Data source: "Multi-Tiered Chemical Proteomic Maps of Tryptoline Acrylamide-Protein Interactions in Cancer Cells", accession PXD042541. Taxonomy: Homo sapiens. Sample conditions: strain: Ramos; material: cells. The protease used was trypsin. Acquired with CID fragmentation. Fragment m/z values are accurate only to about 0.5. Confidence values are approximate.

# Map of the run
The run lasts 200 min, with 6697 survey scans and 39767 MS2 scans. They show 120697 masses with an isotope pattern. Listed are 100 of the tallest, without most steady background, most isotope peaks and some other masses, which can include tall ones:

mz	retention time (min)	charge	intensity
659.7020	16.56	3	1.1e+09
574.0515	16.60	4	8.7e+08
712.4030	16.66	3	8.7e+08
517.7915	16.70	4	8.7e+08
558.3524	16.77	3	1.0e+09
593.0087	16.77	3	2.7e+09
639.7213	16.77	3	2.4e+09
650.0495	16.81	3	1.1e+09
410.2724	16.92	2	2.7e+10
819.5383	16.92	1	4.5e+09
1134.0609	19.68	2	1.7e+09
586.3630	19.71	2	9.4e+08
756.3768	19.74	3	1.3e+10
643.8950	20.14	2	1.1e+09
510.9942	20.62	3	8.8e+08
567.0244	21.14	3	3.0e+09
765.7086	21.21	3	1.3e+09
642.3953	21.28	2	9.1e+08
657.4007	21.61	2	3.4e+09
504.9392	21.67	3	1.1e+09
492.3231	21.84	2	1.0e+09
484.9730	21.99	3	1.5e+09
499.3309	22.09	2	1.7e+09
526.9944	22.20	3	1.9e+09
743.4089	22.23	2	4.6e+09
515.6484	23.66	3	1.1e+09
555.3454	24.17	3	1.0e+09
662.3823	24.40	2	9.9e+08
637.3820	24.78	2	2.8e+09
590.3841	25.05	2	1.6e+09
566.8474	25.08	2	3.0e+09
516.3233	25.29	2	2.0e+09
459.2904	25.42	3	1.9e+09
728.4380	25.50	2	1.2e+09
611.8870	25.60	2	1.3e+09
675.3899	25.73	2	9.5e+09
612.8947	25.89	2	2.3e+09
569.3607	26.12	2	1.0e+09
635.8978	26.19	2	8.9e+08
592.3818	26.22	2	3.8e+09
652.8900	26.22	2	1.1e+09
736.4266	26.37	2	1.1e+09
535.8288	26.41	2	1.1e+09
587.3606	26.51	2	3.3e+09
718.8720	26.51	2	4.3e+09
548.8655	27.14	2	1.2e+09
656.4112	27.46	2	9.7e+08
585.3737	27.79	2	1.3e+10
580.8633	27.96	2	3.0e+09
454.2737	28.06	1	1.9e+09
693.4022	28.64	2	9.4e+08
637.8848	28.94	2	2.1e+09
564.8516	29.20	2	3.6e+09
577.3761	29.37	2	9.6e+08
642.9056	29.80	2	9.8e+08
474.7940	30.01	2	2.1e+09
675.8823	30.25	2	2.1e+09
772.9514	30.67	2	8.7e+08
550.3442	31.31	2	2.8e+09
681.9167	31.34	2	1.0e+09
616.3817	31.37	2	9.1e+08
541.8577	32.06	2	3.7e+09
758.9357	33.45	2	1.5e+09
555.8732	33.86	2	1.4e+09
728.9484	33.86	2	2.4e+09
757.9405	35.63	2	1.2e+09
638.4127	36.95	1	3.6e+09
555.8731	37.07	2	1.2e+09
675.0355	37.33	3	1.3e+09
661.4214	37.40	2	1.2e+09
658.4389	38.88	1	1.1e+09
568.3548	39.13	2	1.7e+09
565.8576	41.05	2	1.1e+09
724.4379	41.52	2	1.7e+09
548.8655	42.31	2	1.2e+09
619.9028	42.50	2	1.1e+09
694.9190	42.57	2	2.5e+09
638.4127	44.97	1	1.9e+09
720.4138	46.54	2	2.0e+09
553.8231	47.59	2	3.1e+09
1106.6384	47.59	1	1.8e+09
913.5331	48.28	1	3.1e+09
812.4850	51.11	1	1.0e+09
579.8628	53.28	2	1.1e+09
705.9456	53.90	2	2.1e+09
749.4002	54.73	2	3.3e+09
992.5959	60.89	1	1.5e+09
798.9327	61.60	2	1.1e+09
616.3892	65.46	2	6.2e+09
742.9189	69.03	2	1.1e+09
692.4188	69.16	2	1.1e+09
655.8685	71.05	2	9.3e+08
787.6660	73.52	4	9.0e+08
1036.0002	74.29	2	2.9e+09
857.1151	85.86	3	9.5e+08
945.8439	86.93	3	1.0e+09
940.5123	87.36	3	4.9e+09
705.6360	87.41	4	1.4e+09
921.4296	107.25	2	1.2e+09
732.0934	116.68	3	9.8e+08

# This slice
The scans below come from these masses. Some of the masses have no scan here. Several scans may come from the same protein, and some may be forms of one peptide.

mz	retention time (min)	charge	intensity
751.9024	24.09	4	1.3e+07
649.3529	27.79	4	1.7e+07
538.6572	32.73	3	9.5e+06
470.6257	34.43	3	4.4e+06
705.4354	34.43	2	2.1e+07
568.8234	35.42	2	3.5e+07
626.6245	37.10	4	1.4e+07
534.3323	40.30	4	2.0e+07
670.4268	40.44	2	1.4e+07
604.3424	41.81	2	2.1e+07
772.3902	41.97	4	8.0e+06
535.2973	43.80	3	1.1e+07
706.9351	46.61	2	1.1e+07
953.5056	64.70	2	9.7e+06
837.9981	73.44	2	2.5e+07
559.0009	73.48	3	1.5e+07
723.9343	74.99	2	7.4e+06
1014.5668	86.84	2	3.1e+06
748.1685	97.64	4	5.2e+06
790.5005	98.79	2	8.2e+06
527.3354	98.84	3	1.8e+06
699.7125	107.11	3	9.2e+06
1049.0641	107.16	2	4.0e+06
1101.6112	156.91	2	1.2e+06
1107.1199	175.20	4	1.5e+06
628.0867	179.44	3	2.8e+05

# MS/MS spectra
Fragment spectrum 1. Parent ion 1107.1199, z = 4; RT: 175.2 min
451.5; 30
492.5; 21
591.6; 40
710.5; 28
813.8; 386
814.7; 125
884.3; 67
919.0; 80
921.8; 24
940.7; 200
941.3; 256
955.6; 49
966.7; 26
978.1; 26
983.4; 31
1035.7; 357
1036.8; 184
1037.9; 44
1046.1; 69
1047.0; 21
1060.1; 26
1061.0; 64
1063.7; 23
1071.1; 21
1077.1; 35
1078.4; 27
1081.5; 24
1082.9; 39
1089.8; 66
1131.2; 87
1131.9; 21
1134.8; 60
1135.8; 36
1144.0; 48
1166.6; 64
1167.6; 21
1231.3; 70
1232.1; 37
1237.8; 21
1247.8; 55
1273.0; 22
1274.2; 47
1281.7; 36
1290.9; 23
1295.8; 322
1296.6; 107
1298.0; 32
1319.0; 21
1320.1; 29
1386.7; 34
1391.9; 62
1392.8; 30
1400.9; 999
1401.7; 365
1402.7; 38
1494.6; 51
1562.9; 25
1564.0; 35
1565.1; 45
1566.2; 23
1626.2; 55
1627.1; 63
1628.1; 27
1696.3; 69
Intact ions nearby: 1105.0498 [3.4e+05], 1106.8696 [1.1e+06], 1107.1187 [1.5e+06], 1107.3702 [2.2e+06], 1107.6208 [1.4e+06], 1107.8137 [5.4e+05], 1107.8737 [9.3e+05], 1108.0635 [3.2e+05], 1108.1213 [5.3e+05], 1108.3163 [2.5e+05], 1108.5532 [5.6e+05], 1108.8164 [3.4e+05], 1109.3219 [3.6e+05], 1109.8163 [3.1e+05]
Candidates, best first:
1. (+304.21)-IPSDLLDK(+304.21)EFLPILQ(+0.98)EEPLPPLALVPFTEEEQR (0.50)
2. (+304.21)-IPSDLLDK(+304.21)EFLPILQEEPLPPLALVPFTEEEQR picked at isotope +1 (0.40)
Annotation for the first candidate:
451.5; 30 none
492.5; 21 none
591.6; 40 none
710.5; 28 none
813.8; 386 y14++
814.7; 125 none
884.3; 67 b10++
919.0; 80 y16++
921.8; 24 none
940.7; 200 b11++
941.3; 256 none
955.6; 49 none
966.7; 26 none
978.1; 26 none
983.4; 31 y17++
1035.7; 357 y8+
1036.8; 184 y8+ 13C
1037.9; 44 none
1046.1; 69 none
1047.0; 21 none
1060.1; 26 none
1061.0; 64 none
1063.7; 23 none
1071.1; 21 none
1077.1; 35 none
1078.4; 27 none
1081.5; 24 none
1082.9; 39 none
1089.8; 66 none
1131.2; 87 none
1131.9; 21 none
1134.8; 60 y9+
1135.8; 36 y9+ 13C
1144.0; 48 none
1166.6; 64 none
1167.6; 21 none
1231.3; 70 none
1232.1; 37 none
1237.8; 21 none
1247.8; 55 y10+
1273.0; 22 none
1274.2; 47 none
1281.7; 36 none
1290.9; 23 none
1295.8; 322 b17++
1296.6; 107 none
1298.0; 32 none
1319.0; 21 y11+
1320.1; 29 none
1386.7; 34 none
1391.9; 62 none
1392.8; 30 none
1400.9; 999 b19++
1401.7; 365 none
1402.7; 38 none
1494.6; 51 none
1562.9; 25 none
1564.0; 35 none
1565.1; 45 none
1566.2; 23 none
1626.2; 55 y14+
1627.1; 63 y14+ 13C
1628.1; 27 none
1696.3; 69 b25++

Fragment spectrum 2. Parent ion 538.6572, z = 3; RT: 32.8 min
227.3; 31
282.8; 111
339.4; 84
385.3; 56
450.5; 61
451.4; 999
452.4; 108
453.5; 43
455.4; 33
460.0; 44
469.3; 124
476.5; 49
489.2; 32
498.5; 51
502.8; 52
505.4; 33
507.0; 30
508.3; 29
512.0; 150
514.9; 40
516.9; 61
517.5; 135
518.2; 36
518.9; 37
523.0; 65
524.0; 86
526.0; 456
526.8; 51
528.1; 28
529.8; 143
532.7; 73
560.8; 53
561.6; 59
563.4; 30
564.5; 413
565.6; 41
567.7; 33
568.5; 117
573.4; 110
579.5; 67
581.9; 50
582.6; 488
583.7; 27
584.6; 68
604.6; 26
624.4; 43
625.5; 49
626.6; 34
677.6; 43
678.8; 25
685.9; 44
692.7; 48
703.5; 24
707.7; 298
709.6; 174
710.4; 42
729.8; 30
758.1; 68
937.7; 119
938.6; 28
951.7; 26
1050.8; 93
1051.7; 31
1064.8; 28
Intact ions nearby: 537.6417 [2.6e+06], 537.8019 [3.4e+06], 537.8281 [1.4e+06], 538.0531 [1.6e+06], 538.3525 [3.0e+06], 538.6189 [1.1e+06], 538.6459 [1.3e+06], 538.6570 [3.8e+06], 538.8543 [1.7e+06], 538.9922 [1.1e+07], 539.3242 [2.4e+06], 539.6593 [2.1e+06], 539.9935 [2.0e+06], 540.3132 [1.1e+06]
Candidates, best first:
1. VTGESHIGGVLLK(+304.21) (0.98)
Annotation:
227.3; 31 none
282.8; 111 y2++
339.4; 84 y3++
385.3; 56 none
450.5; 61 none
451.4; 999 y1+
452.4; 108 y1+ 13C
453.5; 43 none
455.4; 33 none
460.0; 44 none
469.3; 124 b10++
476.5; 49 none
489.2; 32 none
498.5; 51 none
502.8; 52 none
505.4; 33 none
507.0; 30 none
508.3; 29 none
512.0; 150 none
514.9; 40 none
516.9; 61 none
517.5; 135 none
518.2; 36 none
518.9; 37 none
523.0; 65 none
524.0; 86 none
526.0; 456 b11++
526.8; 51 none
528.1; 28 none
529.8; 143 none
532.7; 73 none
560.8; 53 none
561.6; 59 none
563.4; 30 none
564.5; 413 y2+
565.6; 41 y2+ 13C
567.7; 33 none
568.5; 117 none
573.4; 110 b12-H2O++
579.5; 67 none
581.9; 50 none
582.6; 488 b12++
583.7; 27 none
584.6; 68 none
604.6; 26 none
624.4; 43 none
625.5; 49 none
626.6; 34 none
677.6; 43 y3+
678.8; 25 y3+ 13C
685.9; 44 none
692.7; 48 none
703.5; 24 none
707.7; 298 y11++
709.6; 174 none
710.4; 42 none
729.8; 30 none
758.1; 68 y12++
937.7; 119 b10+
938.6; 28 b10+ 13C
951.7; 26 none
1050.8; 93 b11+
1051.7; 31 b11+ 13C
1064.8; 28 none

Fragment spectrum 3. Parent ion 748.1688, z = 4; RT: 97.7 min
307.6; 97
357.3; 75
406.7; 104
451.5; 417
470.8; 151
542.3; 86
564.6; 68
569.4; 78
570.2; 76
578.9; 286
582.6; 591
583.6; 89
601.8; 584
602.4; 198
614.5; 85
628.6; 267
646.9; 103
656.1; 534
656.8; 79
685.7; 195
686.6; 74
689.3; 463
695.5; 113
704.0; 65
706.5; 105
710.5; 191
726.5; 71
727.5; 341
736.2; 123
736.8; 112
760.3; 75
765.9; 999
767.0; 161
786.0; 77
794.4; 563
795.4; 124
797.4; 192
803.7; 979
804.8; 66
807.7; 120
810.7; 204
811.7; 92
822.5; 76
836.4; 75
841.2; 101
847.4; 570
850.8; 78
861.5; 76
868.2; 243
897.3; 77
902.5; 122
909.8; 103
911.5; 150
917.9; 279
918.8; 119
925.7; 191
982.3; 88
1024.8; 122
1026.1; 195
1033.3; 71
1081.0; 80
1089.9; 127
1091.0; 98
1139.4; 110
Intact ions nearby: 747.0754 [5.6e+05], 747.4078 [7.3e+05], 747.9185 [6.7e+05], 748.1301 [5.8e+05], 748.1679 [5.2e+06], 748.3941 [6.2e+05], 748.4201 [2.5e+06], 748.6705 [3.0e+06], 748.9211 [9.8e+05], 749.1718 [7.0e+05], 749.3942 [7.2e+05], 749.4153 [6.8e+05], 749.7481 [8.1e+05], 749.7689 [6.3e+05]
Candidates, best first:
1. (+304.21)-ATHVVQSEVDK(+304.21)YVDDIMK(+304.21) (0.99)
Annotation:
307.6; 97 none
357.3; 75 b4++
406.7; 104 none
451.5; 417 y1+
470.8; 151 b6++
542.3; 86 none
564.6; 68 y2-H2O+
569.4; 78 none
570.2; 76 none
578.9; 286 b8++
582.6; 591 y2+
583.6; 89 y2+ 13C
601.8; 584 none
602.4; 198 none
614.5; 85 b3+
628.6; 267 b9++
646.9; 103 none
656.1; 534 none
656.8; 79 none
685.7; 195 none
686.6; 74 none
689.3; 463 b13+++
695.5; 113 y3+
704.0; 65 none
706.5; 105 none
710.5; 191 none
726.5; 71 none
727.5; 341 none
736.2; 123 none
736.8; 112 none
760.3; 75 none
765.9; 999 b15+++
767.0; 161 none
786.0; 77 none
794.4; 563 none
795.4; 124 none
797.4; 192 none
803.7; 979 b16+++
804.8; 66 none
807.7; 120 none
810.7; 204 y4+
811.7; 92 y4+ 13C
822.5; 76 none
836.4; 75 none
841.2; 101 none
847.4; 570 b17+++
850.8; 78 none
861.5; 76 none
868.2; 243 y9++
897.3; 77 none
902.5; 122 none
909.8; 103 none
911.5; 150 none
917.9; 279 y10++
918.8; 119 none
925.7; 191 y5+
982.3; 88 y11++
1024.8; 122 y6+
1026.1; 195 none
1033.3; 71 b13++
1081.0; 80 none
1089.9; 127 y13++
1091.0; 98 none
1139.4; 110 y14++ or b15-H2O++

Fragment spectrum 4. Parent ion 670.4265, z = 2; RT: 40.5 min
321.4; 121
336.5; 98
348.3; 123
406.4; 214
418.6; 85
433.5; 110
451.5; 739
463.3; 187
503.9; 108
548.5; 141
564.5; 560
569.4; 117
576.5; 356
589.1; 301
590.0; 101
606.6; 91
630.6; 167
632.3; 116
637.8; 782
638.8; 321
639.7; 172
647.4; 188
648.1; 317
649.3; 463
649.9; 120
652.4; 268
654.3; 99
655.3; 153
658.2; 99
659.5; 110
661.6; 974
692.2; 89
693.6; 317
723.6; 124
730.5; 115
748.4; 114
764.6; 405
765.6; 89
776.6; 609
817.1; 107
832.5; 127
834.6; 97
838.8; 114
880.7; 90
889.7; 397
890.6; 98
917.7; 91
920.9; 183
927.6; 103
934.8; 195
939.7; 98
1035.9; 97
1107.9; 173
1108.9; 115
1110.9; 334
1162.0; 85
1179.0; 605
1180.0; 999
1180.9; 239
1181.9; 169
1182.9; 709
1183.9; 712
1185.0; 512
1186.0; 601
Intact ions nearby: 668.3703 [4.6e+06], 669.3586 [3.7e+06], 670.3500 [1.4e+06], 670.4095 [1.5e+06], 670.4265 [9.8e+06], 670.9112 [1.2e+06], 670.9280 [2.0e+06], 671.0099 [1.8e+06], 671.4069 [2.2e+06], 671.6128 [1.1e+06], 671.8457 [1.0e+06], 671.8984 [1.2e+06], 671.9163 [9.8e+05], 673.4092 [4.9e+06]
Candidates, best first:
1. (+304.21)-TGIAEIK(+304.21) (0.99)
Annotation:
321.4; 121 none
336.5; 98 none
348.3; 123 none
406.4; 214 b1+
418.6; 85 none
433.5; 110 y1-H2O+
451.5; 739 y1+
463.3; 187 b2+
503.9; 108 none
548.5; 141 a3+
564.5; 560 y2+
569.4; 117 none
576.5; 356 b3+
589.1; 301 none
590.0; 101 none
606.6; 91 none
630.6; 167 none
632.3; 116 none
637.8; 782 none
638.8; 321 none
639.7; 172 none
647.4; 188 none
648.1; 317 none
649.3; 463 none
649.9; 120 none
652.4; 268 none
654.3; 99 none
655.3; 153 none
658.2; 99 none
659.5; 110 none
661.6; 974 prec-H2O++
692.2; 89 none
693.6; 317 y3+
723.6; 124 none
730.5; 115 none
748.4; 114 none
764.6; 405 y4+
765.6; 89 y4+ 13C
776.6; 609 b5+
817.1; 107 none
832.5; 127 none
834.6; 97 none
838.8; 114 none
880.7; 90 none
889.7; 397 b6+
890.6; 98 b6+ 13C
917.7; 91 y6-NH3+
920.9; 183 none
927.6; 103 none
934.8; 195 y6+
939.7; 98 none
1035.9; 97 none
1107.9; 173 none
1108.9; 115 none
1110.9; 334 none
1162.0; 85 none
1179.0; 605 none
1180.0; 999 none
1180.9; 239 none
1181.9; 169 none
1182.9; 709 none
1183.9; 712 none
1185.0; 512 none
1186.0; 601 none

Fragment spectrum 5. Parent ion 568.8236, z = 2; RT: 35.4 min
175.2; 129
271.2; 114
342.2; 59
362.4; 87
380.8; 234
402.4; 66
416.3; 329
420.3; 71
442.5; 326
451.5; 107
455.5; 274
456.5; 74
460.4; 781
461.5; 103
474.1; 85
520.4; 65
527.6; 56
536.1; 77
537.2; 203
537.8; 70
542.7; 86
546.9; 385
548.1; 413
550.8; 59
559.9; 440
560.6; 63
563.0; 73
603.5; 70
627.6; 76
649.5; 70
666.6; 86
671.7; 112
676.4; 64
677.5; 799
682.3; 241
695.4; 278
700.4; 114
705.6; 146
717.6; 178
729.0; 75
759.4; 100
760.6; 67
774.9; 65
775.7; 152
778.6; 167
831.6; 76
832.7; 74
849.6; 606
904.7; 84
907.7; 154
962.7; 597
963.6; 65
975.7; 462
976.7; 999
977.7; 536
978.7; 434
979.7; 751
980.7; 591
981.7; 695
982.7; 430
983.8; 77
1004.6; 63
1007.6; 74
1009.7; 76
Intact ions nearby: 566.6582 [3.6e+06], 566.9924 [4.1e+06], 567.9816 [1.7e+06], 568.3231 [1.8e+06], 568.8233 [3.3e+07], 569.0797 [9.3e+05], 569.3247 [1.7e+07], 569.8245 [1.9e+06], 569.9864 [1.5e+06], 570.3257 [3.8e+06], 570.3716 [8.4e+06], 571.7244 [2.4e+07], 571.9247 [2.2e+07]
Candidates, best first:
1. (+304.21)-GWETAIR (0.95)
Annotation:
175.2; 129 y1+
271.2; 114 y2-NH3+
342.2; 59 y3-NH3+
362.4; 87 b1+
380.8; 234 none
402.4; 66 none
416.3; 329 none
420.3; 71 none
442.5; 326 none
451.5; 107 none
455.5; 274 none
456.5; 74 none
460.4; 781 y4+
461.5; 103 y4+ 13C
474.1; 85 none
520.4; 65 a2+
527.6; 56 none
536.1; 77 none
537.2; 203 none
537.8; 70 none
542.7; 86 none
546.9; 385 none
548.1; 413 none
550.8; 59 none
559.9; 440 prec-H2O++
560.6; 63 none
563.0; 73 none
603.5; 70 none
627.6; 76 none
649.5; 70 a3+
666.6; 86 none
671.7; 112 none
676.4; 64 none
677.5; 799 b3+
682.3; 241 none
695.4; 278 none
700.4; 114 none
705.6; 146 none
717.6; 178 none
729.0; 75 none
759.4; 100 none
760.6; 67 none
774.9; 65 none
775.7; 152 y6+
778.6; 167 b4+
831.6; 76 b5-H2O+
832.7; 74 none
849.6; 606 b5+
904.7; 84 none
907.7; 154 none
962.7; 597 b6+
963.6; 65 b6+ 13C
975.7; 462 none
976.7; 999 none
977.7; 536 none
978.7; 434 none
979.7; 751 none
980.7; 591 none
981.7; 695 none
982.7; 430 none
983.8; 77 none
1004.6; 63 none
1007.6; 74 none
1009.7; 76 none

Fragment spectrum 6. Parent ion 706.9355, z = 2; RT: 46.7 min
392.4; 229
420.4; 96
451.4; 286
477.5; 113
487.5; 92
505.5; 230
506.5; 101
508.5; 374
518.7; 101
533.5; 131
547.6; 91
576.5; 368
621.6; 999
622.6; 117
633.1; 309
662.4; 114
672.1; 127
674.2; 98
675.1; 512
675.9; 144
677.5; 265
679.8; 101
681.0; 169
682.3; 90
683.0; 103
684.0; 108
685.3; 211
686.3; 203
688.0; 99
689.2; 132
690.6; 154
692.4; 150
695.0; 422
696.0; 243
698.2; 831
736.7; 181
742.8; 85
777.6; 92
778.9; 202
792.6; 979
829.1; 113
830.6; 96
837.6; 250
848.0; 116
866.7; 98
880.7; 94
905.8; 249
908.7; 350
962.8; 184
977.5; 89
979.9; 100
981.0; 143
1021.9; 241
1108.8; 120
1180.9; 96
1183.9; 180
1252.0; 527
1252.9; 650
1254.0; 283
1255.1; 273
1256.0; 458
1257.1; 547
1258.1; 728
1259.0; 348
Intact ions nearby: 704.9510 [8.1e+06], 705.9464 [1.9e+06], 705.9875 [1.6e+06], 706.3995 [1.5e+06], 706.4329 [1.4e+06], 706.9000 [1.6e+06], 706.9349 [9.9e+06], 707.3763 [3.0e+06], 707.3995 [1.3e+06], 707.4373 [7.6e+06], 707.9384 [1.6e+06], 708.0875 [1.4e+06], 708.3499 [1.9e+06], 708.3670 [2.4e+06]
Candidates, best first:
1. (+304.21)-SIATDLGK(+304.21) (0.99)
Annotation:
392.4; 229 b1+
420.4; 96 none
451.4; 286 y1+
477.5; 113 a2+
487.5; 92 b2-H2O+
505.5; 230 b2+
506.5; 101 b2+ 13C
508.5; 374 y2+
518.7; 101 none
533.5; 131 none
547.6; 91 none
576.5; 368 b3+
621.6; 999 y3+
622.6; 117 y3+ 13C
633.1; 309 none
662.4; 114 none
672.1; 127 none
674.2; 98 none
675.1; 512 none
675.9; 144 none
677.5; 265 b4+
679.8; 101 none
681.0; 169 none
682.3; 90 none
683.0; 103 none
684.0; 108 none
685.3; 211 none
686.3; 203 none
688.0; 99 none
689.2; 132 none
690.6; 154 none
692.4; 150 none
695.0; 422 none
696.0; 243 none
698.2; 831 prec-H2O++
736.7; 181 y4+
742.8; 85 none
777.6; 92 none
778.9; 202 none
792.6; 979 b5+
829.1; 113 none
830.6; 96 none
837.6; 250 y5+
848.0; 116 none
866.7; 98 none
880.7; 94 none
905.8; 249 none
908.7; 350 y6+
962.8; 184 b7+
977.5; 89 none
979.9; 100 none
981.0; 143 none
1021.9; 241 none
1108.8; 120 none
1180.9; 96 none
1183.9; 180 none
1252.0; 527 none
1252.9; 650 none
1254.0; 283 none
1255.1; 273 none
1256.0; 458 none
1257.1; 547 none
1258.1; 728 none
1259.0; 348 none

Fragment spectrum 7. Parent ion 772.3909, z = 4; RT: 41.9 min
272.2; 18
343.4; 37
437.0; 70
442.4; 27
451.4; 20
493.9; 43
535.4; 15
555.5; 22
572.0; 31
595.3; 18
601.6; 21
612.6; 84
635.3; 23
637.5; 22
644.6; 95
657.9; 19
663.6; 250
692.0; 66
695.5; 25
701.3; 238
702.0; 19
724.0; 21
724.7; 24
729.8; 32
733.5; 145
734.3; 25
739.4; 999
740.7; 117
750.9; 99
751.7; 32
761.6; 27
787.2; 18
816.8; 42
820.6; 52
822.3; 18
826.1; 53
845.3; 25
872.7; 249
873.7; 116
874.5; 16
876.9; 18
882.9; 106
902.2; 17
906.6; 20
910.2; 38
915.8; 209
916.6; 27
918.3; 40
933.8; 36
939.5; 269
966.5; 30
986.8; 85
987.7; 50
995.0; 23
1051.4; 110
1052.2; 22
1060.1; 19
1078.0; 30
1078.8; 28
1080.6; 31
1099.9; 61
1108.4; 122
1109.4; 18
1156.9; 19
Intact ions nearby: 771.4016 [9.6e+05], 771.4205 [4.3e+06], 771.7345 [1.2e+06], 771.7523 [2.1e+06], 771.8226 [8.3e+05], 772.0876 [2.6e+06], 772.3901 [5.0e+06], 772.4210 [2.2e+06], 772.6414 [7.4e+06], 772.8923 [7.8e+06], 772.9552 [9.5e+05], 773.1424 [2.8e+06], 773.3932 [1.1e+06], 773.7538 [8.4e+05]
Candidates, best first:
1. (+304.21)-TGSGGPGNHPHGPDASAEGLNPYGLVAPR (0.99)
Annotation:
272.2; 18 none
343.4; 37 y3+
437.0; 70 y8++
442.4; 27 y4+
451.4; 20 none
493.9; 43 none
535.4; 15 none
555.5; 22 y5+
572.0; 31 none
595.3; 18 none
601.6; 21 none
612.6; 84 y6+
635.3; 23 none
637.5; 22 none
644.6; 95 b18+++
657.9; 19 none
663.6; 250 b19+++
692.0; 66 none
695.5; 25 none
701.3; 238 b20+++
702.0; 19 none
724.0; 21 none
724.7; 24 none
729.8; 32 none
733.5; 145 none
734.3; 25 none
739.4; 999 b21+++
740.7; 117 none
750.9; 99 none
751.7; 32 none
761.6; 27 b6+
787.2; 18 none
816.8; 42 none
820.6; 52 none
822.3; 18 none
826.1; 53 none
845.3; 25 none
872.7; 249 y8+
873.7; 116 y8+ 13C
874.5; 16 none
876.9; 18 none
882.9; 106 none
902.2; 17 none
906.6; 20 none
910.2; 38 none
915.8; 209 b26+++ or b8-NH3+
916.6; 27 none
918.3; 40 none
933.8; 36 none
939.5; 269 b27+++
966.5; 30 none
986.8; 85 y9+
987.7; 50 y9+ 13C
995.0; 23 none
1051.4; 110 b20++
1052.2; 22 none
1060.1; 19 none
1078.0; 30 none
1078.8; 28 none
1080.6; 31 none
1099.9; 61 none
1108.4; 122 b21++
1109.4; 18 none
1156.9; 19 none

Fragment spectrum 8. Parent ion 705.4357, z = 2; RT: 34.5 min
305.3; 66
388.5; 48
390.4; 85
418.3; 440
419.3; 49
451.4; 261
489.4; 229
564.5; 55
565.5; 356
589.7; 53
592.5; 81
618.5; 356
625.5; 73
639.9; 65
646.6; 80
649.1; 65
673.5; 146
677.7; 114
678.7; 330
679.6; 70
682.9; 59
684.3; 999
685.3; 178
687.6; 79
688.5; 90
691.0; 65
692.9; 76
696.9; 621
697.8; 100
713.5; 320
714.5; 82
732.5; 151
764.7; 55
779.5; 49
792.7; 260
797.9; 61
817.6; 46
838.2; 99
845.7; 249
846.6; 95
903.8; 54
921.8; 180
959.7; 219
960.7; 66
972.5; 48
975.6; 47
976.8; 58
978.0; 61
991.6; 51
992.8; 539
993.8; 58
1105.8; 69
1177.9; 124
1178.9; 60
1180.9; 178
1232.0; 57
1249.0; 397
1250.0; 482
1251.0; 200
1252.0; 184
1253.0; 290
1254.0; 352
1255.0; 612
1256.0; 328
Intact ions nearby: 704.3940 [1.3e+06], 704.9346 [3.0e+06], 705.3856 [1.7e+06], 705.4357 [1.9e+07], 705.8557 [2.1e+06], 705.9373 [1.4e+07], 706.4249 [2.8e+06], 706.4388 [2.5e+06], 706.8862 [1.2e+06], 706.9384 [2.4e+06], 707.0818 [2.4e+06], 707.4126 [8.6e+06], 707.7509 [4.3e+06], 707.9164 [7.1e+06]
Candidates, best first:
1. (+304.21)-LAENINK(+304.21) (0.99)
Annotation:
305.3; 66 none
388.5; 48 none
390.4; 85 a1+
418.3; 440 b1+
419.3; 49 b1+ 13C
451.4; 261 y1+
489.4; 229 b2+
564.5; 55 none
565.5; 356 y2+
589.7; 53 none
592.5; 81 none
618.5; 356 b3+
625.5; 73 none
639.9; 65 none
646.6; 80 none
649.1; 65 none
673.5; 146 none
677.7; 114 none
678.7; 330 y3+
679.6; 70 y3+ 13C
682.9; 59 none
684.3; 999 none
685.3; 178 none
687.6; 79 none
688.5; 90 none
691.0; 65 none
692.9; 76 none
696.9; 621 prec-H2O++
697.8; 100 none
713.5; 320 none
714.5; 82 none
732.5; 151 b4+
764.7; 55 none
779.5; 49 none
792.7; 260 y4+
797.9; 61 none
817.6; 46 a5+
838.2; 99 none
845.7; 249 b5+
846.6; 95 b5+ 13C
903.8; 54 y5-H2O+
921.8; 180 y5+
959.7; 219 b6+
960.7; 66 b6+ 13C
972.5; 48 none
975.6; 47 y6-NH3+
976.8; 58 none
978.0; 61 none
991.6; 51 none
992.8; 539 y6+
993.8; 58 y6+ 13C
1105.8; 69 none
1177.9; 124 none
1178.9; 60 none
1180.9; 178 none
1232.0; 57 none
1249.0; 397 none
1250.0; 482 none
1251.0; 200 none
1252.0; 184 none
1253.0; 290 none
1254.0; 352 none
1255.0; 612 none
1256.0; 328 none

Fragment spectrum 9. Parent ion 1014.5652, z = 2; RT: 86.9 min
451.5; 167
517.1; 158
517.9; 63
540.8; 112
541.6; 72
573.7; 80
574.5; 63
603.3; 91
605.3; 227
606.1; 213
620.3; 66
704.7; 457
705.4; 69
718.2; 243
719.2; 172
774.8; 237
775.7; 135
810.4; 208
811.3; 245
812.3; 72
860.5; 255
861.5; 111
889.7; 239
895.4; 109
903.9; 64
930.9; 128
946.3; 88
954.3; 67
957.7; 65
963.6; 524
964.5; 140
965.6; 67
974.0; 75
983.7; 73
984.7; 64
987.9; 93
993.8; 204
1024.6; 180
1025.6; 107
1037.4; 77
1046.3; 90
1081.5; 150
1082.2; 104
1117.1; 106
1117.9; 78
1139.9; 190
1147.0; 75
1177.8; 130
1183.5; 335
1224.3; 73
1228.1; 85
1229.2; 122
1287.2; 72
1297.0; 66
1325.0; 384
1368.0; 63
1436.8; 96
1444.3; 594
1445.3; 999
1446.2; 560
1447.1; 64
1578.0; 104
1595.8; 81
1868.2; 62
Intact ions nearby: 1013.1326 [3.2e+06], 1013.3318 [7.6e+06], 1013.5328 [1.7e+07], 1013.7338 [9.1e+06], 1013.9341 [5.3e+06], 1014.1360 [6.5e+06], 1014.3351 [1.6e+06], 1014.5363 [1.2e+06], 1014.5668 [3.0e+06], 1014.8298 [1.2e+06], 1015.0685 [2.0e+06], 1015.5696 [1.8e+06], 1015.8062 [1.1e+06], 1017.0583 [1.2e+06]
Candidates, best first:
1. (+304.21)-ELNLDSSNFPGVK(+304.21) (0.98)
Annotation:
451.5; 167 y1+
517.1; 158 none
517.9; 63 none
540.8; 112 none
541.6; 72 none
573.7; 80 none
574.5; 63 none
603.3; 91 none
605.3; 227 none
606.1; 213 none
620.3; 66 none
704.7; 457 y4+
705.4; 69 none
718.2; 243 none
719.2; 172 none
774.8; 237 b4+
775.7; 135 b4+ 13C
810.4; 208 none
811.3; 245 none
812.3; 72 none
860.5; 255 none
861.5; 111 none
889.7; 239 b5+
895.4; 109 none
903.9; 64 none
930.9; 128 none
946.3; 88 none
954.3; 67 none
957.7; 65 none
963.6; 524 none
964.5; 140 none
965.6; 67 none
974.0; 75 none
983.7; 73 none
984.7; 64 none
987.9; 93 none
993.8; 204 none
1024.6; 180 none
1025.6; 107 none
1037.4; 77 none
1046.3; 90 none
1081.5; 150 none
1082.2; 104 none
1117.1; 106 none
1117.9; 78 none
1139.9; 190 y8+
1147.0; 75 none
1177.8; 130 b8+
1183.5; 335 none
1224.3; 73 none
1228.1; 85 none
1229.2; 122 none
1287.2; 72 none
1297.0; 66 a9+
1325.0; 384 b9+
1368.0; 63 y10+
1436.8; 96 none
1444.3; 594 none
1445.3; 999 none
1446.2; 560 none
1447.1; 64 none
1578.0; 104 b12+
1595.8; 81 none
1868.2; 62 none

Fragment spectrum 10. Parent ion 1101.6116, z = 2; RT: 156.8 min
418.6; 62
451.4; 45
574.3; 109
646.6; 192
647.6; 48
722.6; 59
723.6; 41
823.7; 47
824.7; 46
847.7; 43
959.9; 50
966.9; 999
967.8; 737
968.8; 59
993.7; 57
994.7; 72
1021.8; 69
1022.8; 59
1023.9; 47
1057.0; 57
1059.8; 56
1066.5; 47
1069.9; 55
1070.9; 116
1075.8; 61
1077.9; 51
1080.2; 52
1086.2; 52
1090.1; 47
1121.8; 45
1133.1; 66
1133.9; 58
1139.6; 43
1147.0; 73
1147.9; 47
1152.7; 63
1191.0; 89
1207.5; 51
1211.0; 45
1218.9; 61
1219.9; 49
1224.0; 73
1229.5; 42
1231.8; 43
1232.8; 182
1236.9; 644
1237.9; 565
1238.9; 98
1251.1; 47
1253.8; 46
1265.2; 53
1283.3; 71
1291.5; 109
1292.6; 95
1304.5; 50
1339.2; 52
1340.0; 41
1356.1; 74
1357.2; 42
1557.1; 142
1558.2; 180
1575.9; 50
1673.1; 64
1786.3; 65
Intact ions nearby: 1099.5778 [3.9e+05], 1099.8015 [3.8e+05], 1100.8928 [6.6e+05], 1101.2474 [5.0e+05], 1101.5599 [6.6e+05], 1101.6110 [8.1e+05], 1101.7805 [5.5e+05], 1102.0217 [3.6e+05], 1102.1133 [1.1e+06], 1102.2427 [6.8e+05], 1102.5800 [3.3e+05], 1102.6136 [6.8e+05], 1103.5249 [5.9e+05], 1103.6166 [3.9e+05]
Candidates, best first:
1. (+304.21)-LLDSMEQDPGALLLGAVR (0.90)
Annotation:
418.6; 62 b1+
451.4; 45 none
574.3; 109 none
646.6; 192 b3+
647.6; 48 b3+ 13C
722.6; 59 none
723.6; 41 none
823.7; 47 none
824.7; 46 none
847.7; 43 none
959.9; 50 none
966.9; 999 y10+
967.8; 737 y10+ 13C
968.8; 59 none
993.7; 57 b6+
994.7; 72 none
1021.8; 69 none
1022.8; 59 none
1023.9; 47 none
1057.0; 57 none
1059.8; 56 none
1066.5; 47 none
1069.9; 55 none
1070.9; 116 none
1075.8; 61 none
1077.9; 51 none
1080.2; 52 none
1086.2; 52 none
1090.1; 47 none
1121.8; 45 b7+
1133.1; 66 none
1133.9; 58 none
1139.6; 43 none
1147.0; 73 none
1147.9; 47 none
1152.7; 63 none
1191.0; 89 none
1207.5; 51 none
1211.0; 45 none
1218.9; 61 b8-H2O+
1219.9; 49 none
1224.0; 73 none
1229.5; 42 none
1231.8; 43 none
1232.8; 182 none
1236.9; 644 b8+
1237.9; 565 b8+ 13C
1238.9; 98 none
1251.1; 47 none
1253.8; 46 none
1265.2; 53 none
1283.3; 71 none
1291.5; 109 none
1292.6; 95 none
1304.5; 50 none
1339.2; 52 none
1340.0; 41 none
1356.1; 74 none
1357.2; 42 none
1557.1; 142 y15+
1558.2; 180 b12-NH3+
1575.9; 50 none
1673.1; 64 none
1786.3; 65 none

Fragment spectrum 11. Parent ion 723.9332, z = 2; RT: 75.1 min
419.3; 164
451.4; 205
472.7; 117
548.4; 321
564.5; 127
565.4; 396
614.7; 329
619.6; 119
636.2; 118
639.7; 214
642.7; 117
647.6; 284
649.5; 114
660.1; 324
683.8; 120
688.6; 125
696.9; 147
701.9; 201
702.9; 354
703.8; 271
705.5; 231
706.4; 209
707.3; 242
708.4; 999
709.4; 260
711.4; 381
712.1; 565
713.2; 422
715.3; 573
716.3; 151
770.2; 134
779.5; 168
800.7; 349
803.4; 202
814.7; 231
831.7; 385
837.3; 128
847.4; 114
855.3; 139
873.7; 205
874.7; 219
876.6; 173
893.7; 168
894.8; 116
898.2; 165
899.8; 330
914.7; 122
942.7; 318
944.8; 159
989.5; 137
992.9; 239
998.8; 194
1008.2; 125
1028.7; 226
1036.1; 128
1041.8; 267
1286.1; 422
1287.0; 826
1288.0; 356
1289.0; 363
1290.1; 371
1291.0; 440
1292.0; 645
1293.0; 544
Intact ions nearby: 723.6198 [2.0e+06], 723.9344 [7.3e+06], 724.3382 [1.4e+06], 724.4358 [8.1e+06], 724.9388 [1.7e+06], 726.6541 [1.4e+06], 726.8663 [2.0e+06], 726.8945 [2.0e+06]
Candidates, best first:
1. (+304.21)-NEVAILQSLR (0.95)
Annotation:
419.3; 164 b1+
451.4; 205 none
472.7; 117 none
548.4; 321 b2+
564.5; 127 none
565.4; 396 none
614.7; 329 none
619.6; 119 a3+
636.2; 118 none
639.7; 214 none
642.7; 117 none
647.6; 284 b3+
649.5; 114 none
660.1; 324 none
683.8; 120 none
688.6; 125 none
696.9; 147 none
701.9; 201 none
702.9; 354 none
703.8; 271 none
705.5; 231 none
706.4; 209 none
707.3; 242 none
708.4; 999 none
709.4; 260 none
711.4; 381 none
712.1; 565 none
713.2; 422 none
715.3; 573 prec-H2O++
716.3; 151 none
770.2; 134 none
779.5; 168 none
800.7; 349 y7+
803.4; 202 none
814.7; 231 none
831.7; 385 b5+
837.3; 128 none
847.4; 114 none
855.3; 139 none
873.7; 205 none
874.7; 219 none
876.6; 173 none
893.7; 168 none
894.8; 116 none
898.2; 165 none
899.8; 330 y8+
914.7; 122 none
942.7; 318 none
944.8; 159 b6+
989.5; 137 none
992.9; 239 none
998.8; 194 none
1008.2; 125 none
1028.7; 226 y9+
1036.1; 128 none
1041.8; 267 none
1286.1; 422 none
1287.0; 826 none
1288.0; 356 none
1289.0; 363 none
1290.1; 371 none
1291.0; 440 none
1292.0; 645 none
1293.0; 544 none

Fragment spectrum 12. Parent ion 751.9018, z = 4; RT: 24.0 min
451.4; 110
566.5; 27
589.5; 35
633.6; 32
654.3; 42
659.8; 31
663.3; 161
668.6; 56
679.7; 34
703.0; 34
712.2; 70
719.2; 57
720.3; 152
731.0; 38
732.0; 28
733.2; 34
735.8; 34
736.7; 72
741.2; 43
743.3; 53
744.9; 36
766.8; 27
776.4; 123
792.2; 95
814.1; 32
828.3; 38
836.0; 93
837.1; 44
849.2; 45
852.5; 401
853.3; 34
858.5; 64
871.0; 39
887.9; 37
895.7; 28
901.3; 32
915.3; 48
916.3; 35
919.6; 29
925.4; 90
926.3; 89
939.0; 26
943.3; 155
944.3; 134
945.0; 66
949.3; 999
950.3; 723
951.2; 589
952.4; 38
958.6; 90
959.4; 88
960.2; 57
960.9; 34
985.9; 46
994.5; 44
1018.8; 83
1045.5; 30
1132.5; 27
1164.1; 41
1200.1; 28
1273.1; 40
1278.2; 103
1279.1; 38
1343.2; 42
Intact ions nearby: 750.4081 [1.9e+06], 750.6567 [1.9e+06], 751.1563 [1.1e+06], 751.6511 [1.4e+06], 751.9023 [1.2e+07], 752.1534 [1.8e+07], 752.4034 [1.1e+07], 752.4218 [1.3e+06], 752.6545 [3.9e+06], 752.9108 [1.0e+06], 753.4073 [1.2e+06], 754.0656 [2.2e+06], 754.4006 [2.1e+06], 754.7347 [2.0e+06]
Candidates, best first:
1. (+304.21)-RPPSSSSSSSASSYTGRPIELDK(+304.21) (0.99)
Annotation:
451.4; 110 y1+
566.5; 27 y2+
589.5; 35 none
633.6; 32 none
654.3; 42 none
659.8; 31 none
663.3; 161 b17+++
668.6; 56 none
679.7; 34 none
703.0; 34 none
712.2; 70 none
719.2; 57 none
720.3; 152 y18-H2O+++
731.0; 38 none
732.0; 28 none
733.2; 34 none
735.8; 34 none
736.7; 72 none
741.2; 43 none
743.3; 53 none
744.9; 36 none
766.8; 27 none
776.4; 123 b20+++
792.2; 95 y11++
814.1; 32 none
828.3; 38 none
836.0; 93 none
837.1; 44 none
849.2; 45 none
852.5; 401 b22+++
853.3; 34 none
858.5; 64 none
871.0; 39 y13++
887.9; 37 none
895.7; 28 none
901.3; 32 none
915.3; 48 none
916.3; 35 none
919.6; 29 none
925.4; 90 none
926.3; 89 none
939.0; 26 none
943.3; 155 none
944.3; 134 none
945.0; 66 none
949.3; 999 y15-H2O++
950.3; 723 none
951.2; 589 none
952.4; 38 none
958.6; 90 none
959.4; 88 none
960.2; 57 none
960.9; 34 none
985.9; 46 none
994.5; 44 none
1018.8; 83 y6+
1045.5; 30 none
1132.5; 27 none
1164.1; 41 none
1200.1; 28 none
1273.1; 40 none
1278.2; 103 none
1279.1; 38 none
1343.2; 42 none

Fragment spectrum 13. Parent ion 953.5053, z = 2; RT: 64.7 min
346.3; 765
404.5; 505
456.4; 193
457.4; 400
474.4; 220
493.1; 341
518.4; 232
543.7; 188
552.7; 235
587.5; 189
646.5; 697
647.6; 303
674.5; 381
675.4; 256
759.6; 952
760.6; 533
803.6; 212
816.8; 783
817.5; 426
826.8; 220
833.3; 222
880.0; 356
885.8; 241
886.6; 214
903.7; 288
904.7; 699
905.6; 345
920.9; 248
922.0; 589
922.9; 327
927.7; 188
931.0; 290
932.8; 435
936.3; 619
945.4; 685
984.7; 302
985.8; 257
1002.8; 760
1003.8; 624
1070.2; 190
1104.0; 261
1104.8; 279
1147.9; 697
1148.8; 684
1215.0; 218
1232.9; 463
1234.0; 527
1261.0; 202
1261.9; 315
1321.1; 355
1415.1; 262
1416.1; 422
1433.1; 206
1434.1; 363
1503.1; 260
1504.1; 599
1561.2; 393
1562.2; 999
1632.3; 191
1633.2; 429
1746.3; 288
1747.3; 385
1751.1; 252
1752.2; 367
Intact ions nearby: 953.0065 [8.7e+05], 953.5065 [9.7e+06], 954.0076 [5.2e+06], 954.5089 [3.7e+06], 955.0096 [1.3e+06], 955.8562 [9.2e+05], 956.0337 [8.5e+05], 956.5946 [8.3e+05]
Candidates, best first: none found

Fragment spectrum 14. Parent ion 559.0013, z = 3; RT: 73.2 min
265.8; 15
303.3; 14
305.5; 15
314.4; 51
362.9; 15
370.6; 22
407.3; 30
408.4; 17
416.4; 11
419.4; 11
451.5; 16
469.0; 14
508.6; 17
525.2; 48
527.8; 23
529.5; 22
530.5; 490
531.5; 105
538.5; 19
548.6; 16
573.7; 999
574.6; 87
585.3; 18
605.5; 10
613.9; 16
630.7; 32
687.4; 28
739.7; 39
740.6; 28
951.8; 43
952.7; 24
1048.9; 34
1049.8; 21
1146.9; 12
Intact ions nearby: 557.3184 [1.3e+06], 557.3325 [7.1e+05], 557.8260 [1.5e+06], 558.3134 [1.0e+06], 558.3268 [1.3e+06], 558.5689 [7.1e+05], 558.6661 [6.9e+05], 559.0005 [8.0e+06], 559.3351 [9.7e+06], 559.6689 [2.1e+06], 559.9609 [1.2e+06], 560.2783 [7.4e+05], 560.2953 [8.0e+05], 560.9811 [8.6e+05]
Candidates, best first:
1. (+304.21)-PQPPPDPLLLQR (0.99)
Annotation:
265.8; 15 none
303.3; 14 y2+
305.5; 15 none
314.4; 51 b3++
362.9; 15 none
370.6; 22 y6++
407.3; 30 none
408.4; 17 none
416.4; 11 y3+
419.4; 11 none
451.5; 16 none
469.0; 14 none
508.6; 17 none
525.2; 48 y9++
527.8; 23 none
529.5; 22 y4+
530.5; 490 b2+
531.5; 105 b2+ 13C
538.5; 19 none
548.6; 16 none
573.7; 999 y10++
574.6; 87 none
585.3; 18 none
605.5; 10 none
613.9; 16 none
630.7; 32 b9++
687.4; 28 none
739.7; 39 y6+
740.6; 28 none
951.8; 43 y8+
952.7; 24 y8+ 13C
1048.9; 34 y9+
1049.8; 21 y9+ 13C
1146.9; 12 b8+

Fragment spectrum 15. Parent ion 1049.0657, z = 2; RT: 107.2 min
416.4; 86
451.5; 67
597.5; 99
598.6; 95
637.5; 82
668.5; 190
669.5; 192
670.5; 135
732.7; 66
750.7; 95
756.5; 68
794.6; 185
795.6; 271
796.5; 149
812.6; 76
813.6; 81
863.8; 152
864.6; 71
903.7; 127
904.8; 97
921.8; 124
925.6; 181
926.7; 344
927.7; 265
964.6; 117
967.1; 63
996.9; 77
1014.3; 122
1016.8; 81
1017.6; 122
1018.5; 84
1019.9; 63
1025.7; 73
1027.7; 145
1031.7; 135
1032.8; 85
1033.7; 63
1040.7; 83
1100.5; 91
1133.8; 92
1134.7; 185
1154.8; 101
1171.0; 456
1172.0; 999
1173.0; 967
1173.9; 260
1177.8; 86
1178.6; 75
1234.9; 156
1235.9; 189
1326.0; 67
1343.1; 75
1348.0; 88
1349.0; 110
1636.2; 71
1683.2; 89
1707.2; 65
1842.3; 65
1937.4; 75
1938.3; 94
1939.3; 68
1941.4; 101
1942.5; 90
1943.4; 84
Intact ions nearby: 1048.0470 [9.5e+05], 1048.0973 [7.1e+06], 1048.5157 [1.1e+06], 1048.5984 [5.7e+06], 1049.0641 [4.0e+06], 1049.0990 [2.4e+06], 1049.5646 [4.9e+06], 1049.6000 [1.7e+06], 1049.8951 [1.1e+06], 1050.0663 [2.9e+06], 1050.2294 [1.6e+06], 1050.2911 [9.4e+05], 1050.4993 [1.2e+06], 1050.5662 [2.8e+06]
Candidates, best first:
1. (+304.21)-SASSLITTEMLQDIQR (0.90)
Annotation:
416.4; 86 y3+
451.5; 67 none
597.5; 99 none
598.6; 95 none
637.5; 82 b4+
668.5; 190 none
669.5; 192 none
670.5; 135 none
732.7; 66 b5-H2O+
750.7; 95 b5+
756.5; 68 none
794.6; 185 none
795.6; 271 none
796.5; 149 none
812.6; 76 none
813.6; 81 none
863.8; 152 b6+
864.6; 71 b6+ 13C
903.7; 127 y7+
904.8; 97 none
921.8; 124 none
925.6; 181 none
926.7; 344 none
927.7; 265 none
964.6; 117 b7+
967.1; 63 none
996.9; 77 none
1014.3; 122 none
1016.8; 81 none
1017.6; 122 none
1018.5; 84 none
1019.9; 63 none
1025.7; 73 none
1027.7; 145 none
1031.7; 135 none
1032.8; 85 none
1033.7; 63 none
1040.7; 83 none
1100.5; 91 none
1133.8; 92 y9+
1134.7; 185 none
1154.8; 101 none
1171.0; 456 none
1172.0; 999 none
1173.0; 967 none
1173.9; 260 none
1177.8; 86 none
1178.6; 75 none
1234.9; 156 y10+
1235.9; 189 none
1326.0; 67 b10+
1343.1; 75 none
1348.0; 88 y11+
1349.0; 110 none
1636.2; 71 none
1683.2; 89 none
1707.2; 65 none
1842.3; 65 none
1937.4; 75 none
1938.3; 94 none
1939.3; 68 none
1941.4; 101 none
1942.5; 90 none
1943.4; 84 none

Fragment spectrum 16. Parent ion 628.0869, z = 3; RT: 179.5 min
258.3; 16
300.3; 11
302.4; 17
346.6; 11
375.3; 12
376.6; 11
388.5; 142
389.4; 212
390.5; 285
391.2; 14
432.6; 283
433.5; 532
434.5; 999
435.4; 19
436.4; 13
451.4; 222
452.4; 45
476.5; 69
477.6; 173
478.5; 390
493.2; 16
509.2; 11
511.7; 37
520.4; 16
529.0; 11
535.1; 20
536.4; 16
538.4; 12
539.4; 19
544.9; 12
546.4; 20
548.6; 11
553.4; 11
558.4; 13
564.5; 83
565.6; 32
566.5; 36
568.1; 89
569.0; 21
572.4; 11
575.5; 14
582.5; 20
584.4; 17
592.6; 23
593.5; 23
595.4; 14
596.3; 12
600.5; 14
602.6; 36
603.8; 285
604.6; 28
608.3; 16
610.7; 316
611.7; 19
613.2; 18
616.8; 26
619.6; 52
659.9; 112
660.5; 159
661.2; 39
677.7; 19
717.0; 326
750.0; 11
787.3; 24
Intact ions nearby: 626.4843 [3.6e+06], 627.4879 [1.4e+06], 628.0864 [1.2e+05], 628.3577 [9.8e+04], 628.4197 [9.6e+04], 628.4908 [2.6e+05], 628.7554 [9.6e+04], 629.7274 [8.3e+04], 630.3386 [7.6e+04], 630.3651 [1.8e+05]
Candidates, best first:
1. (+304.21)-FIK(+304.21)HIALK(+304.21) (0.50)
2. (+304.21)-LFPLFVLALLK(+304.21) (0.10)
Annotation for the first candidate:
258.3; 16 none
300.3; 11 none
302.4; 17 none
346.6; 11 none
375.3; 12 none
376.6; 11 none
388.5; 142 none
389.4; 212 none
390.5; 285 none
391.2; 14 none
432.6; 283 none
433.5; 532 y1-H2O+
434.5; 999 none
435.4; 19 none
436.4; 13 none
451.4; 222 y1+
452.4; 45 none
476.5; 69 none
477.6; 173 none
478.5; 390 none
493.2; 16 none
509.2; 11 none
511.7; 37 none
520.4; 16 none
529.0; 11 none
535.1; 20 none
536.4; 16 none
538.4; 12 none
539.4; 19 none
544.9; 12 none
546.4; 20 none
548.6; 11 none
553.4; 11 none
558.4; 13 none
564.5; 83 y2+
565.6; 32 none
566.5; 36 none
568.1; 89 b4++
569.0; 21 none
572.4; 11 none
575.5; 14 none
582.5; 20 none
584.4; 17 none
592.6; 23 none
593.5; 23 none
595.4; 14 none
596.3; 12 none
600.5; 14 none
602.6; 36 none
603.8; 285 none
604.6; 28 none
608.3; 16 none
610.7; 316 none
611.7; 19 none
613.2; 18 none
616.8; 26 none
619.6; 52 none
659.9; 112 b6++ or y6++
660.5; 159 none
661.2; 39 none
677.7; 19 none
717.0; 326 b7++
750.0; 11 none
787.3; 24 none

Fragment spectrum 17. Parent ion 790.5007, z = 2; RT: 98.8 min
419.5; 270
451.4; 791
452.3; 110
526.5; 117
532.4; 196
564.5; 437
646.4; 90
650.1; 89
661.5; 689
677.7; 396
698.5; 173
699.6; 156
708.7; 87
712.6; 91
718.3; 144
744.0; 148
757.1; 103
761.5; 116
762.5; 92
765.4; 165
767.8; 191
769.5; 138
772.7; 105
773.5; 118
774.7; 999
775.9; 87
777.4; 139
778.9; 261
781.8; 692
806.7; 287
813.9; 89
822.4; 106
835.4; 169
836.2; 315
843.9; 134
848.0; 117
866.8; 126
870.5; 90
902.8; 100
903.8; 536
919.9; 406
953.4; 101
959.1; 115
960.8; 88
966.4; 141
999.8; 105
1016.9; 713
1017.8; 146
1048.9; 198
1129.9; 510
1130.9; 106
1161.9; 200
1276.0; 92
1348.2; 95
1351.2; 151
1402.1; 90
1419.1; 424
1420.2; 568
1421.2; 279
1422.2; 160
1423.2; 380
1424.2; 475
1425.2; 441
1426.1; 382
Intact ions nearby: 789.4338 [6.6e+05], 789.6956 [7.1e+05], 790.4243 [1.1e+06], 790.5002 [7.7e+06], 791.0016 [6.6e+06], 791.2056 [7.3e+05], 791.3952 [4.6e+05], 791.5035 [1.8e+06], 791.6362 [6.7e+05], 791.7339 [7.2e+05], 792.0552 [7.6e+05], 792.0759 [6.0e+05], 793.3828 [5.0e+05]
Candidates, best first:
1. (+304.21)-NLEIELLK(+304.21) (0.99)
Annotation:
419.5; 270 b1+
451.4; 791 y1+
452.3; 110 y1+ 13C
526.5; 117 none
532.4; 196 b2+
564.5; 437 y2+
646.4; 90 none
650.1; 89 none
661.5; 689 b3+
677.7; 396 y3+
698.5; 173 none
699.6; 156 none
708.7; 87 none
712.6; 91 none
718.3; 144 none
744.0; 148 none
757.1; 103 none
761.5; 116 none
762.5; 92 none
765.4; 165 none
767.8; 191 none
769.5; 138 none
772.7; 105 none
773.5; 118 none
774.7; 999 b4+
775.9; 87 b4+ 13C
777.4; 139 none
778.9; 261 none
781.8; 692 prec-H2O++
806.7; 287 y4+
813.9; 89 none
822.4; 106 none
835.4; 169 none
836.2; 315 none
843.9; 134 none
848.0; 117 none
866.8; 126 none
870.5; 90 none
902.8; 100 y5-NH3+
903.8; 536 b5+
919.9; 406 y5+
953.4; 101 none
959.1; 115 none
960.8; 88 none
966.4; 141 none
999.8; 105 b6-NH3+
1016.9; 713 b6+
1017.8; 146 b6+ 13C
1048.9; 198 y6+
1129.9; 510 b7+
1130.9; 106 b7+ 13C
1161.9; 200 y7+
1276.0; 92 none
1348.2; 95 none
1351.2; 151 none
1402.1; 90 none
1419.1; 424 none
1420.2; 568 none
1421.2; 279 none
1422.2; 160 none
1423.2; 380 none
1424.2; 475 none
1425.2; 441 none
1426.1; 382 none

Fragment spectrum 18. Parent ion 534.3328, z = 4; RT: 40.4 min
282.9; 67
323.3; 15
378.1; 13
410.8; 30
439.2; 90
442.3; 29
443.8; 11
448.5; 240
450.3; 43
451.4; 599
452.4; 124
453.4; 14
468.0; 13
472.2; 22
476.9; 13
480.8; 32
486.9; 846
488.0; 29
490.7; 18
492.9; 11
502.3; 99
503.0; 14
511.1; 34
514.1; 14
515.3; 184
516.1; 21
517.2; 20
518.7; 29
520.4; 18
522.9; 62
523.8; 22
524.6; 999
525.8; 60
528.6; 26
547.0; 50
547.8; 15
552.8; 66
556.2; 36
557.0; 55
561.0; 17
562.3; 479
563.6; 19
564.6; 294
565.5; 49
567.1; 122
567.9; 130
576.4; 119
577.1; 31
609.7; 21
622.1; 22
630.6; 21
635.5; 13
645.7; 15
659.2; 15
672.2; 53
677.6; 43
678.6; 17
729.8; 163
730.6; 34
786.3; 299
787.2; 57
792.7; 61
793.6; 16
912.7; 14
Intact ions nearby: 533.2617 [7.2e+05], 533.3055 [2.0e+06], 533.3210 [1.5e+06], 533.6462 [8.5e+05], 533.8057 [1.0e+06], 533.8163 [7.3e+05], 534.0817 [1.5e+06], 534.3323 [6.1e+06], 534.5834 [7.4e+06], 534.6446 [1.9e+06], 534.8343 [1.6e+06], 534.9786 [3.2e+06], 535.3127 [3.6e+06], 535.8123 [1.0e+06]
Candidates, best first:
1. (+304.21)-HK(+304.21)EEPIDIIK(+304.21) (0.99)
Annotation:
282.9; 67 none
323.3; 15 none
378.1; 13 none
410.8; 30 none
439.2; 90 none
442.3; 29 b1+
443.8; 11 none
448.5; 240 b6+++
450.3; 43 none
451.4; 599 y1+
452.4; 124 y1+ 13C
453.4; 14 none
468.0; 13 none
472.2; 22 none
476.9; 13 none
480.8; 32 none
486.9; 846 b7+++
488.0; 29 none
490.7; 18 none
492.9; 11 none
502.3; 99 y6++ or b3++
503.0; 14 none
511.1; 34 none
514.1; 14 none
515.3; 184 none
516.1; 21 none
517.2; 20 none
518.7; 29 none
520.4; 18 none
522.9; 62 none
523.8; 22 none
524.6; 999 b8+++
525.8; 60 none
528.6; 26 none
547.0; 50 none
547.8; 15 none
552.8; 66 none
556.2; 36 none
557.0; 55 none
561.0; 17 none
562.3; 479 b9+++
563.6; 19 none
564.6; 294 y2+
565.5; 49 y2+ 13C
567.1; 122 none
567.9; 130 none
576.4; 119 none
577.1; 31 none
609.7; 21 none
622.1; 22 none
630.6; 21 none
635.5; 13 none
645.7; 15 none
659.2; 15 none
672.2; 53 b6++
677.6; 43 y3+
678.6; 17 y3+ 13C
729.8; 163 b7++
730.6; 34 none
786.3; 299 b8++
787.2; 57 none
792.7; 61 y4+
793.6; 16 y4+ 13C
912.7; 14 none

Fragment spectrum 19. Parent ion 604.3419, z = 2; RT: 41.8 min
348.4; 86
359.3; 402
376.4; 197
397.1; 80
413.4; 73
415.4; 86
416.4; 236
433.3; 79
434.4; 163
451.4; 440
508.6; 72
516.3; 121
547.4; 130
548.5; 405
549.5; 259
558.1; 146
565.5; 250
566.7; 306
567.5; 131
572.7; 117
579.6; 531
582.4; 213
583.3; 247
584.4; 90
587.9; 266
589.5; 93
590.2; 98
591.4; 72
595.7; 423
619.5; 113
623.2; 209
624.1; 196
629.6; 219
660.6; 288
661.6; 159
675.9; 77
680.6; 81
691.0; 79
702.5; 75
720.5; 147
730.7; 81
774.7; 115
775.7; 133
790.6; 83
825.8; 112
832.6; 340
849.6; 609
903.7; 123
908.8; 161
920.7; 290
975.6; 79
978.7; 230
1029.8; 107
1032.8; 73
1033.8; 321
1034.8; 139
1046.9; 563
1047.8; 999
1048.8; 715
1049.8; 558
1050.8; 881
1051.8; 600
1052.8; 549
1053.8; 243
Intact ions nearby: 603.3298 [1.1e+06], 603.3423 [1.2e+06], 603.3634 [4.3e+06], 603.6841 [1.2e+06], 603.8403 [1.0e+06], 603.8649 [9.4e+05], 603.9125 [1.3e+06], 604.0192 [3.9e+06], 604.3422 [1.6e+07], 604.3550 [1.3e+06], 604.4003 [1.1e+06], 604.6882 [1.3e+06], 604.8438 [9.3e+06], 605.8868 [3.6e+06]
Candidates, best first:
1. (+304.21)-AGWTEALR (0.99)
Annotation:
348.4; 86 a1+
359.3; 402 y3+
376.4; 197 b1+
397.1; 80 none
413.4; 73 none
415.4; 86 b2-H2O+
416.4; 236 none
433.3; 79 b2+
434.4; 163 none
451.4; 440 none
508.6; 72 none
516.3; 121 none
547.4; 130 none
548.5; 405 none
549.5; 259 none
558.1; 146 none
565.5; 250 none
566.7; 306 none
567.5; 131 none
572.7; 117 none
579.6; 531 none
582.4; 213 none
583.3; 247 none
584.4; 90 none
587.9; 266 none
589.5; 93 y5+
590.2; 98 none
591.4; 72 none
595.7; 423 prec-H2O++
619.5; 113 b3+
623.2; 209 none
624.1; 196 none
629.6; 219 none
660.6; 288 none
661.6; 159 none
675.9; 77 none
680.6; 81 none
691.0; 79 none
702.5; 75 b4-H2O+
720.5; 147 b4+
730.7; 81 none
774.7; 115 none
775.7; 133 y6+
790.6; 83 none
825.8; 112 none
832.6; 340 y7+
849.6; 609 b5+
903.7; 123 none
908.8; 161 none
920.7; 290 b6+
975.6; 79 none
978.7; 230 none
1029.8; 107 none
1032.8; 73 none
1033.8; 321 b7+
1034.8; 139 b7+ 13C
1046.9; 563 none
1047.8; 999 none
1048.8; 715 none
1049.8; 558 none
1050.8; 881 none
1051.8; 600 none
1052.8; 549 none
1053.8; 243 none

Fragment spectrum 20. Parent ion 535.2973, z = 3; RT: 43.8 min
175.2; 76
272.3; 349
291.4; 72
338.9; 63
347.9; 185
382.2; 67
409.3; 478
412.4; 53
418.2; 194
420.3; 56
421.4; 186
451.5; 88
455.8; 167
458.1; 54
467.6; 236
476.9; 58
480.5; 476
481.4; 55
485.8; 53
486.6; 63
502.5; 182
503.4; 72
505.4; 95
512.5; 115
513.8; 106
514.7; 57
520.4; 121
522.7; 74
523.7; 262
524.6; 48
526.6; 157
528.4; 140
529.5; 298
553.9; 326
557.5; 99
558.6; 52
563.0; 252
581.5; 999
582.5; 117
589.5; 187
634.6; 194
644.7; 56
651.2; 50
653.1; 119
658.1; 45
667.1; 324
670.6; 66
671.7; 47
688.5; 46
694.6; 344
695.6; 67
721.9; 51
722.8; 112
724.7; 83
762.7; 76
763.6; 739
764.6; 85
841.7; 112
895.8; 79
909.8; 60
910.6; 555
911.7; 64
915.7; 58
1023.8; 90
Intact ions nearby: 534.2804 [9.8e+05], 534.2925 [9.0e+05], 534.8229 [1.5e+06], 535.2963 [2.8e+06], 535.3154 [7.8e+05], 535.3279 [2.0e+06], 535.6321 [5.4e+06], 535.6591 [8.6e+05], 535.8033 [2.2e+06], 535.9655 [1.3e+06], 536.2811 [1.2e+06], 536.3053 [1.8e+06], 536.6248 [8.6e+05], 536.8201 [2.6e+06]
Candidates, best first:
1. (+304.21)-LSEEFLTAHPR (0.99)
Annotation:
175.2; 76 y1+
272.3; 349 y2+
291.4; 72 y5++
338.9; 63 y6-H2O++
347.9; 185 y6++
382.2; 67 none
409.3; 478 y3+
412.4; 53 y7-H2O++
418.2; 194 none
420.3; 56 none
421.4; 186 y7++
451.5; 88 none
455.8; 167 b5++
458.1; 54 none
467.6; 236 none
476.9; 58 y8-H2O++
480.5; 476 y4+
481.4; 55 y4+ 13C
485.8; 53 y8++
486.6; 63 none
502.5; 182 none
503.4; 72 none
505.4; 95 b2+
512.5; 115 b6++
513.8; 106 none
514.7; 57 none
520.4; 121 none
522.7; 74 none
523.7; 262 none
524.6; 48 none
526.6; 157 none
528.4; 140 none
529.5; 298 prec-H2O+++
553.9; 326 b7-H2O++
557.5; 99 none
558.6; 52 none
563.0; 252 b7++
581.5; 999 y5+
582.5; 117 y5+ 13C
589.5; 187 b8-H2O++
634.6; 194 b3+
644.7; 56 none
651.2; 50 none
653.1; 119 none
658.1; 45 b9-H2O++
667.1; 324 b9++
670.6; 66 none
671.7; 47 none
688.5; 46 none
694.6; 344 y6+
695.6; 67 y6+ 13C
721.9; 51 none
722.8; 112 none
724.7; 83 none
762.7; 76 none
763.6; 739 b4+
764.6; 85 b4+ 13C
841.7; 112 y7+
895.8; 79 none
909.8; 60 none
910.6; 555 b5+
911.7; 64 b5+ 13C
915.7; 58 none
1023.8; 90 b6+

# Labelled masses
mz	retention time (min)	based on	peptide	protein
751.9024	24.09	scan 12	(+304.21)-RPPSSSSSSSASSYTGRPIELDK(+304.21)	PRKD2
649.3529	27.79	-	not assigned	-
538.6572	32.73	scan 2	VTGESHIGGVLLK(+304.21)	FERMT3
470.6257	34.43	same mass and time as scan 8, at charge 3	(+304.21)-LAENINK(+304.21)	NPAT
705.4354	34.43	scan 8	(+304.21)-LAENINK(+304.21)	NPAT
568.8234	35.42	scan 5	(+304.21)-GWETAIR	PRKD2
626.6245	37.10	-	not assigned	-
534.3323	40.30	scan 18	(+304.21)-HK(+304.21)EEPIDIIK(+304.21)	NPAT
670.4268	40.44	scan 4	(+304.21)-TGIAEIK(+304.21)	NPAT
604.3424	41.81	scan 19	(+304.21)-AGWTEALR	YRDC
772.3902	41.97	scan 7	(+304.21)-TGSGGPGNHPHGPDASAEGLNPYGLVAPR	FERMT3
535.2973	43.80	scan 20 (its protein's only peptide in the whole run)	(+304.21)-LSEEFLTAHPR	TBCE (rests on one peptide)
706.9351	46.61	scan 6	(+304.21)-SIATDLGK(+304.21)	NPAT
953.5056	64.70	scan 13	not assigned	-
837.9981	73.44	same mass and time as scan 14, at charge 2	(+304.21)-PQPPPDPLLLQR	FERMT3
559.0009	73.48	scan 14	(+304.21)-PQPPPDPLLLQR	FERMT3
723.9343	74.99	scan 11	(+304.21)-NEVAILQSLR	PRKD2
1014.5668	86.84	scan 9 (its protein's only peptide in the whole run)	(+304.21)-ELNLDSSNFPGVK(+304.21)	APC (rests on one peptide)
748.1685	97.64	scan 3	(+304.21)-ATHVVQSEVDK(+304.21)YVDDIMK(+304.21)	ELMOD2
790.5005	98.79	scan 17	(+304.21)-NLEIELLK(+304.21)	HAUS2
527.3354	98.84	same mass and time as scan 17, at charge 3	(+304.21)-NLEIELLK(+304.21)	HAUS2
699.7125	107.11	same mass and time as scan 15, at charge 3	(+304.21)-SASSLITTEMLQDIQR	NPAT
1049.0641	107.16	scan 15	(+304.21)-SASSLITTEMLQDIQR	NPAT
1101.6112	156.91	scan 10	(+304.21)-LLDSMEQDPGALLLGAVR	MON1B
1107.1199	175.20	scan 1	(+304.21)-IPSDLLDK(+304.21)EFLPILQ(+0.98)EEPLPPLALVPFTEEEQR (uncertain)	GIGYF2
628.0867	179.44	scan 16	(+304.21)-FIK(+304.21)HIALK(+304.21) (uncertain)	-

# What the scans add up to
- Scans 2, 7 and 14: 3 peptides of Fermitin family homolog 3 (FERMT3, Q86UX7). These scans cover residues 36-48, 201-212 and 482-510 of its 667 residues.
- Scans 4, 6, 8, 15 and 18: 5 peptides of Protein NPAT (NPAT, Q14207). These scans cover residues 115-121, 263-269, 1031-1038, 1237-1252 and 1279-1288 of its 1427 residues.
- Scans 5, 11 and 12: 3 peptides of Serine/threonine-protein kinase D2 (PRKD2, Q9BZL6). These scans cover residues 233-255, 499-505 and 597-606 of its 878 residues.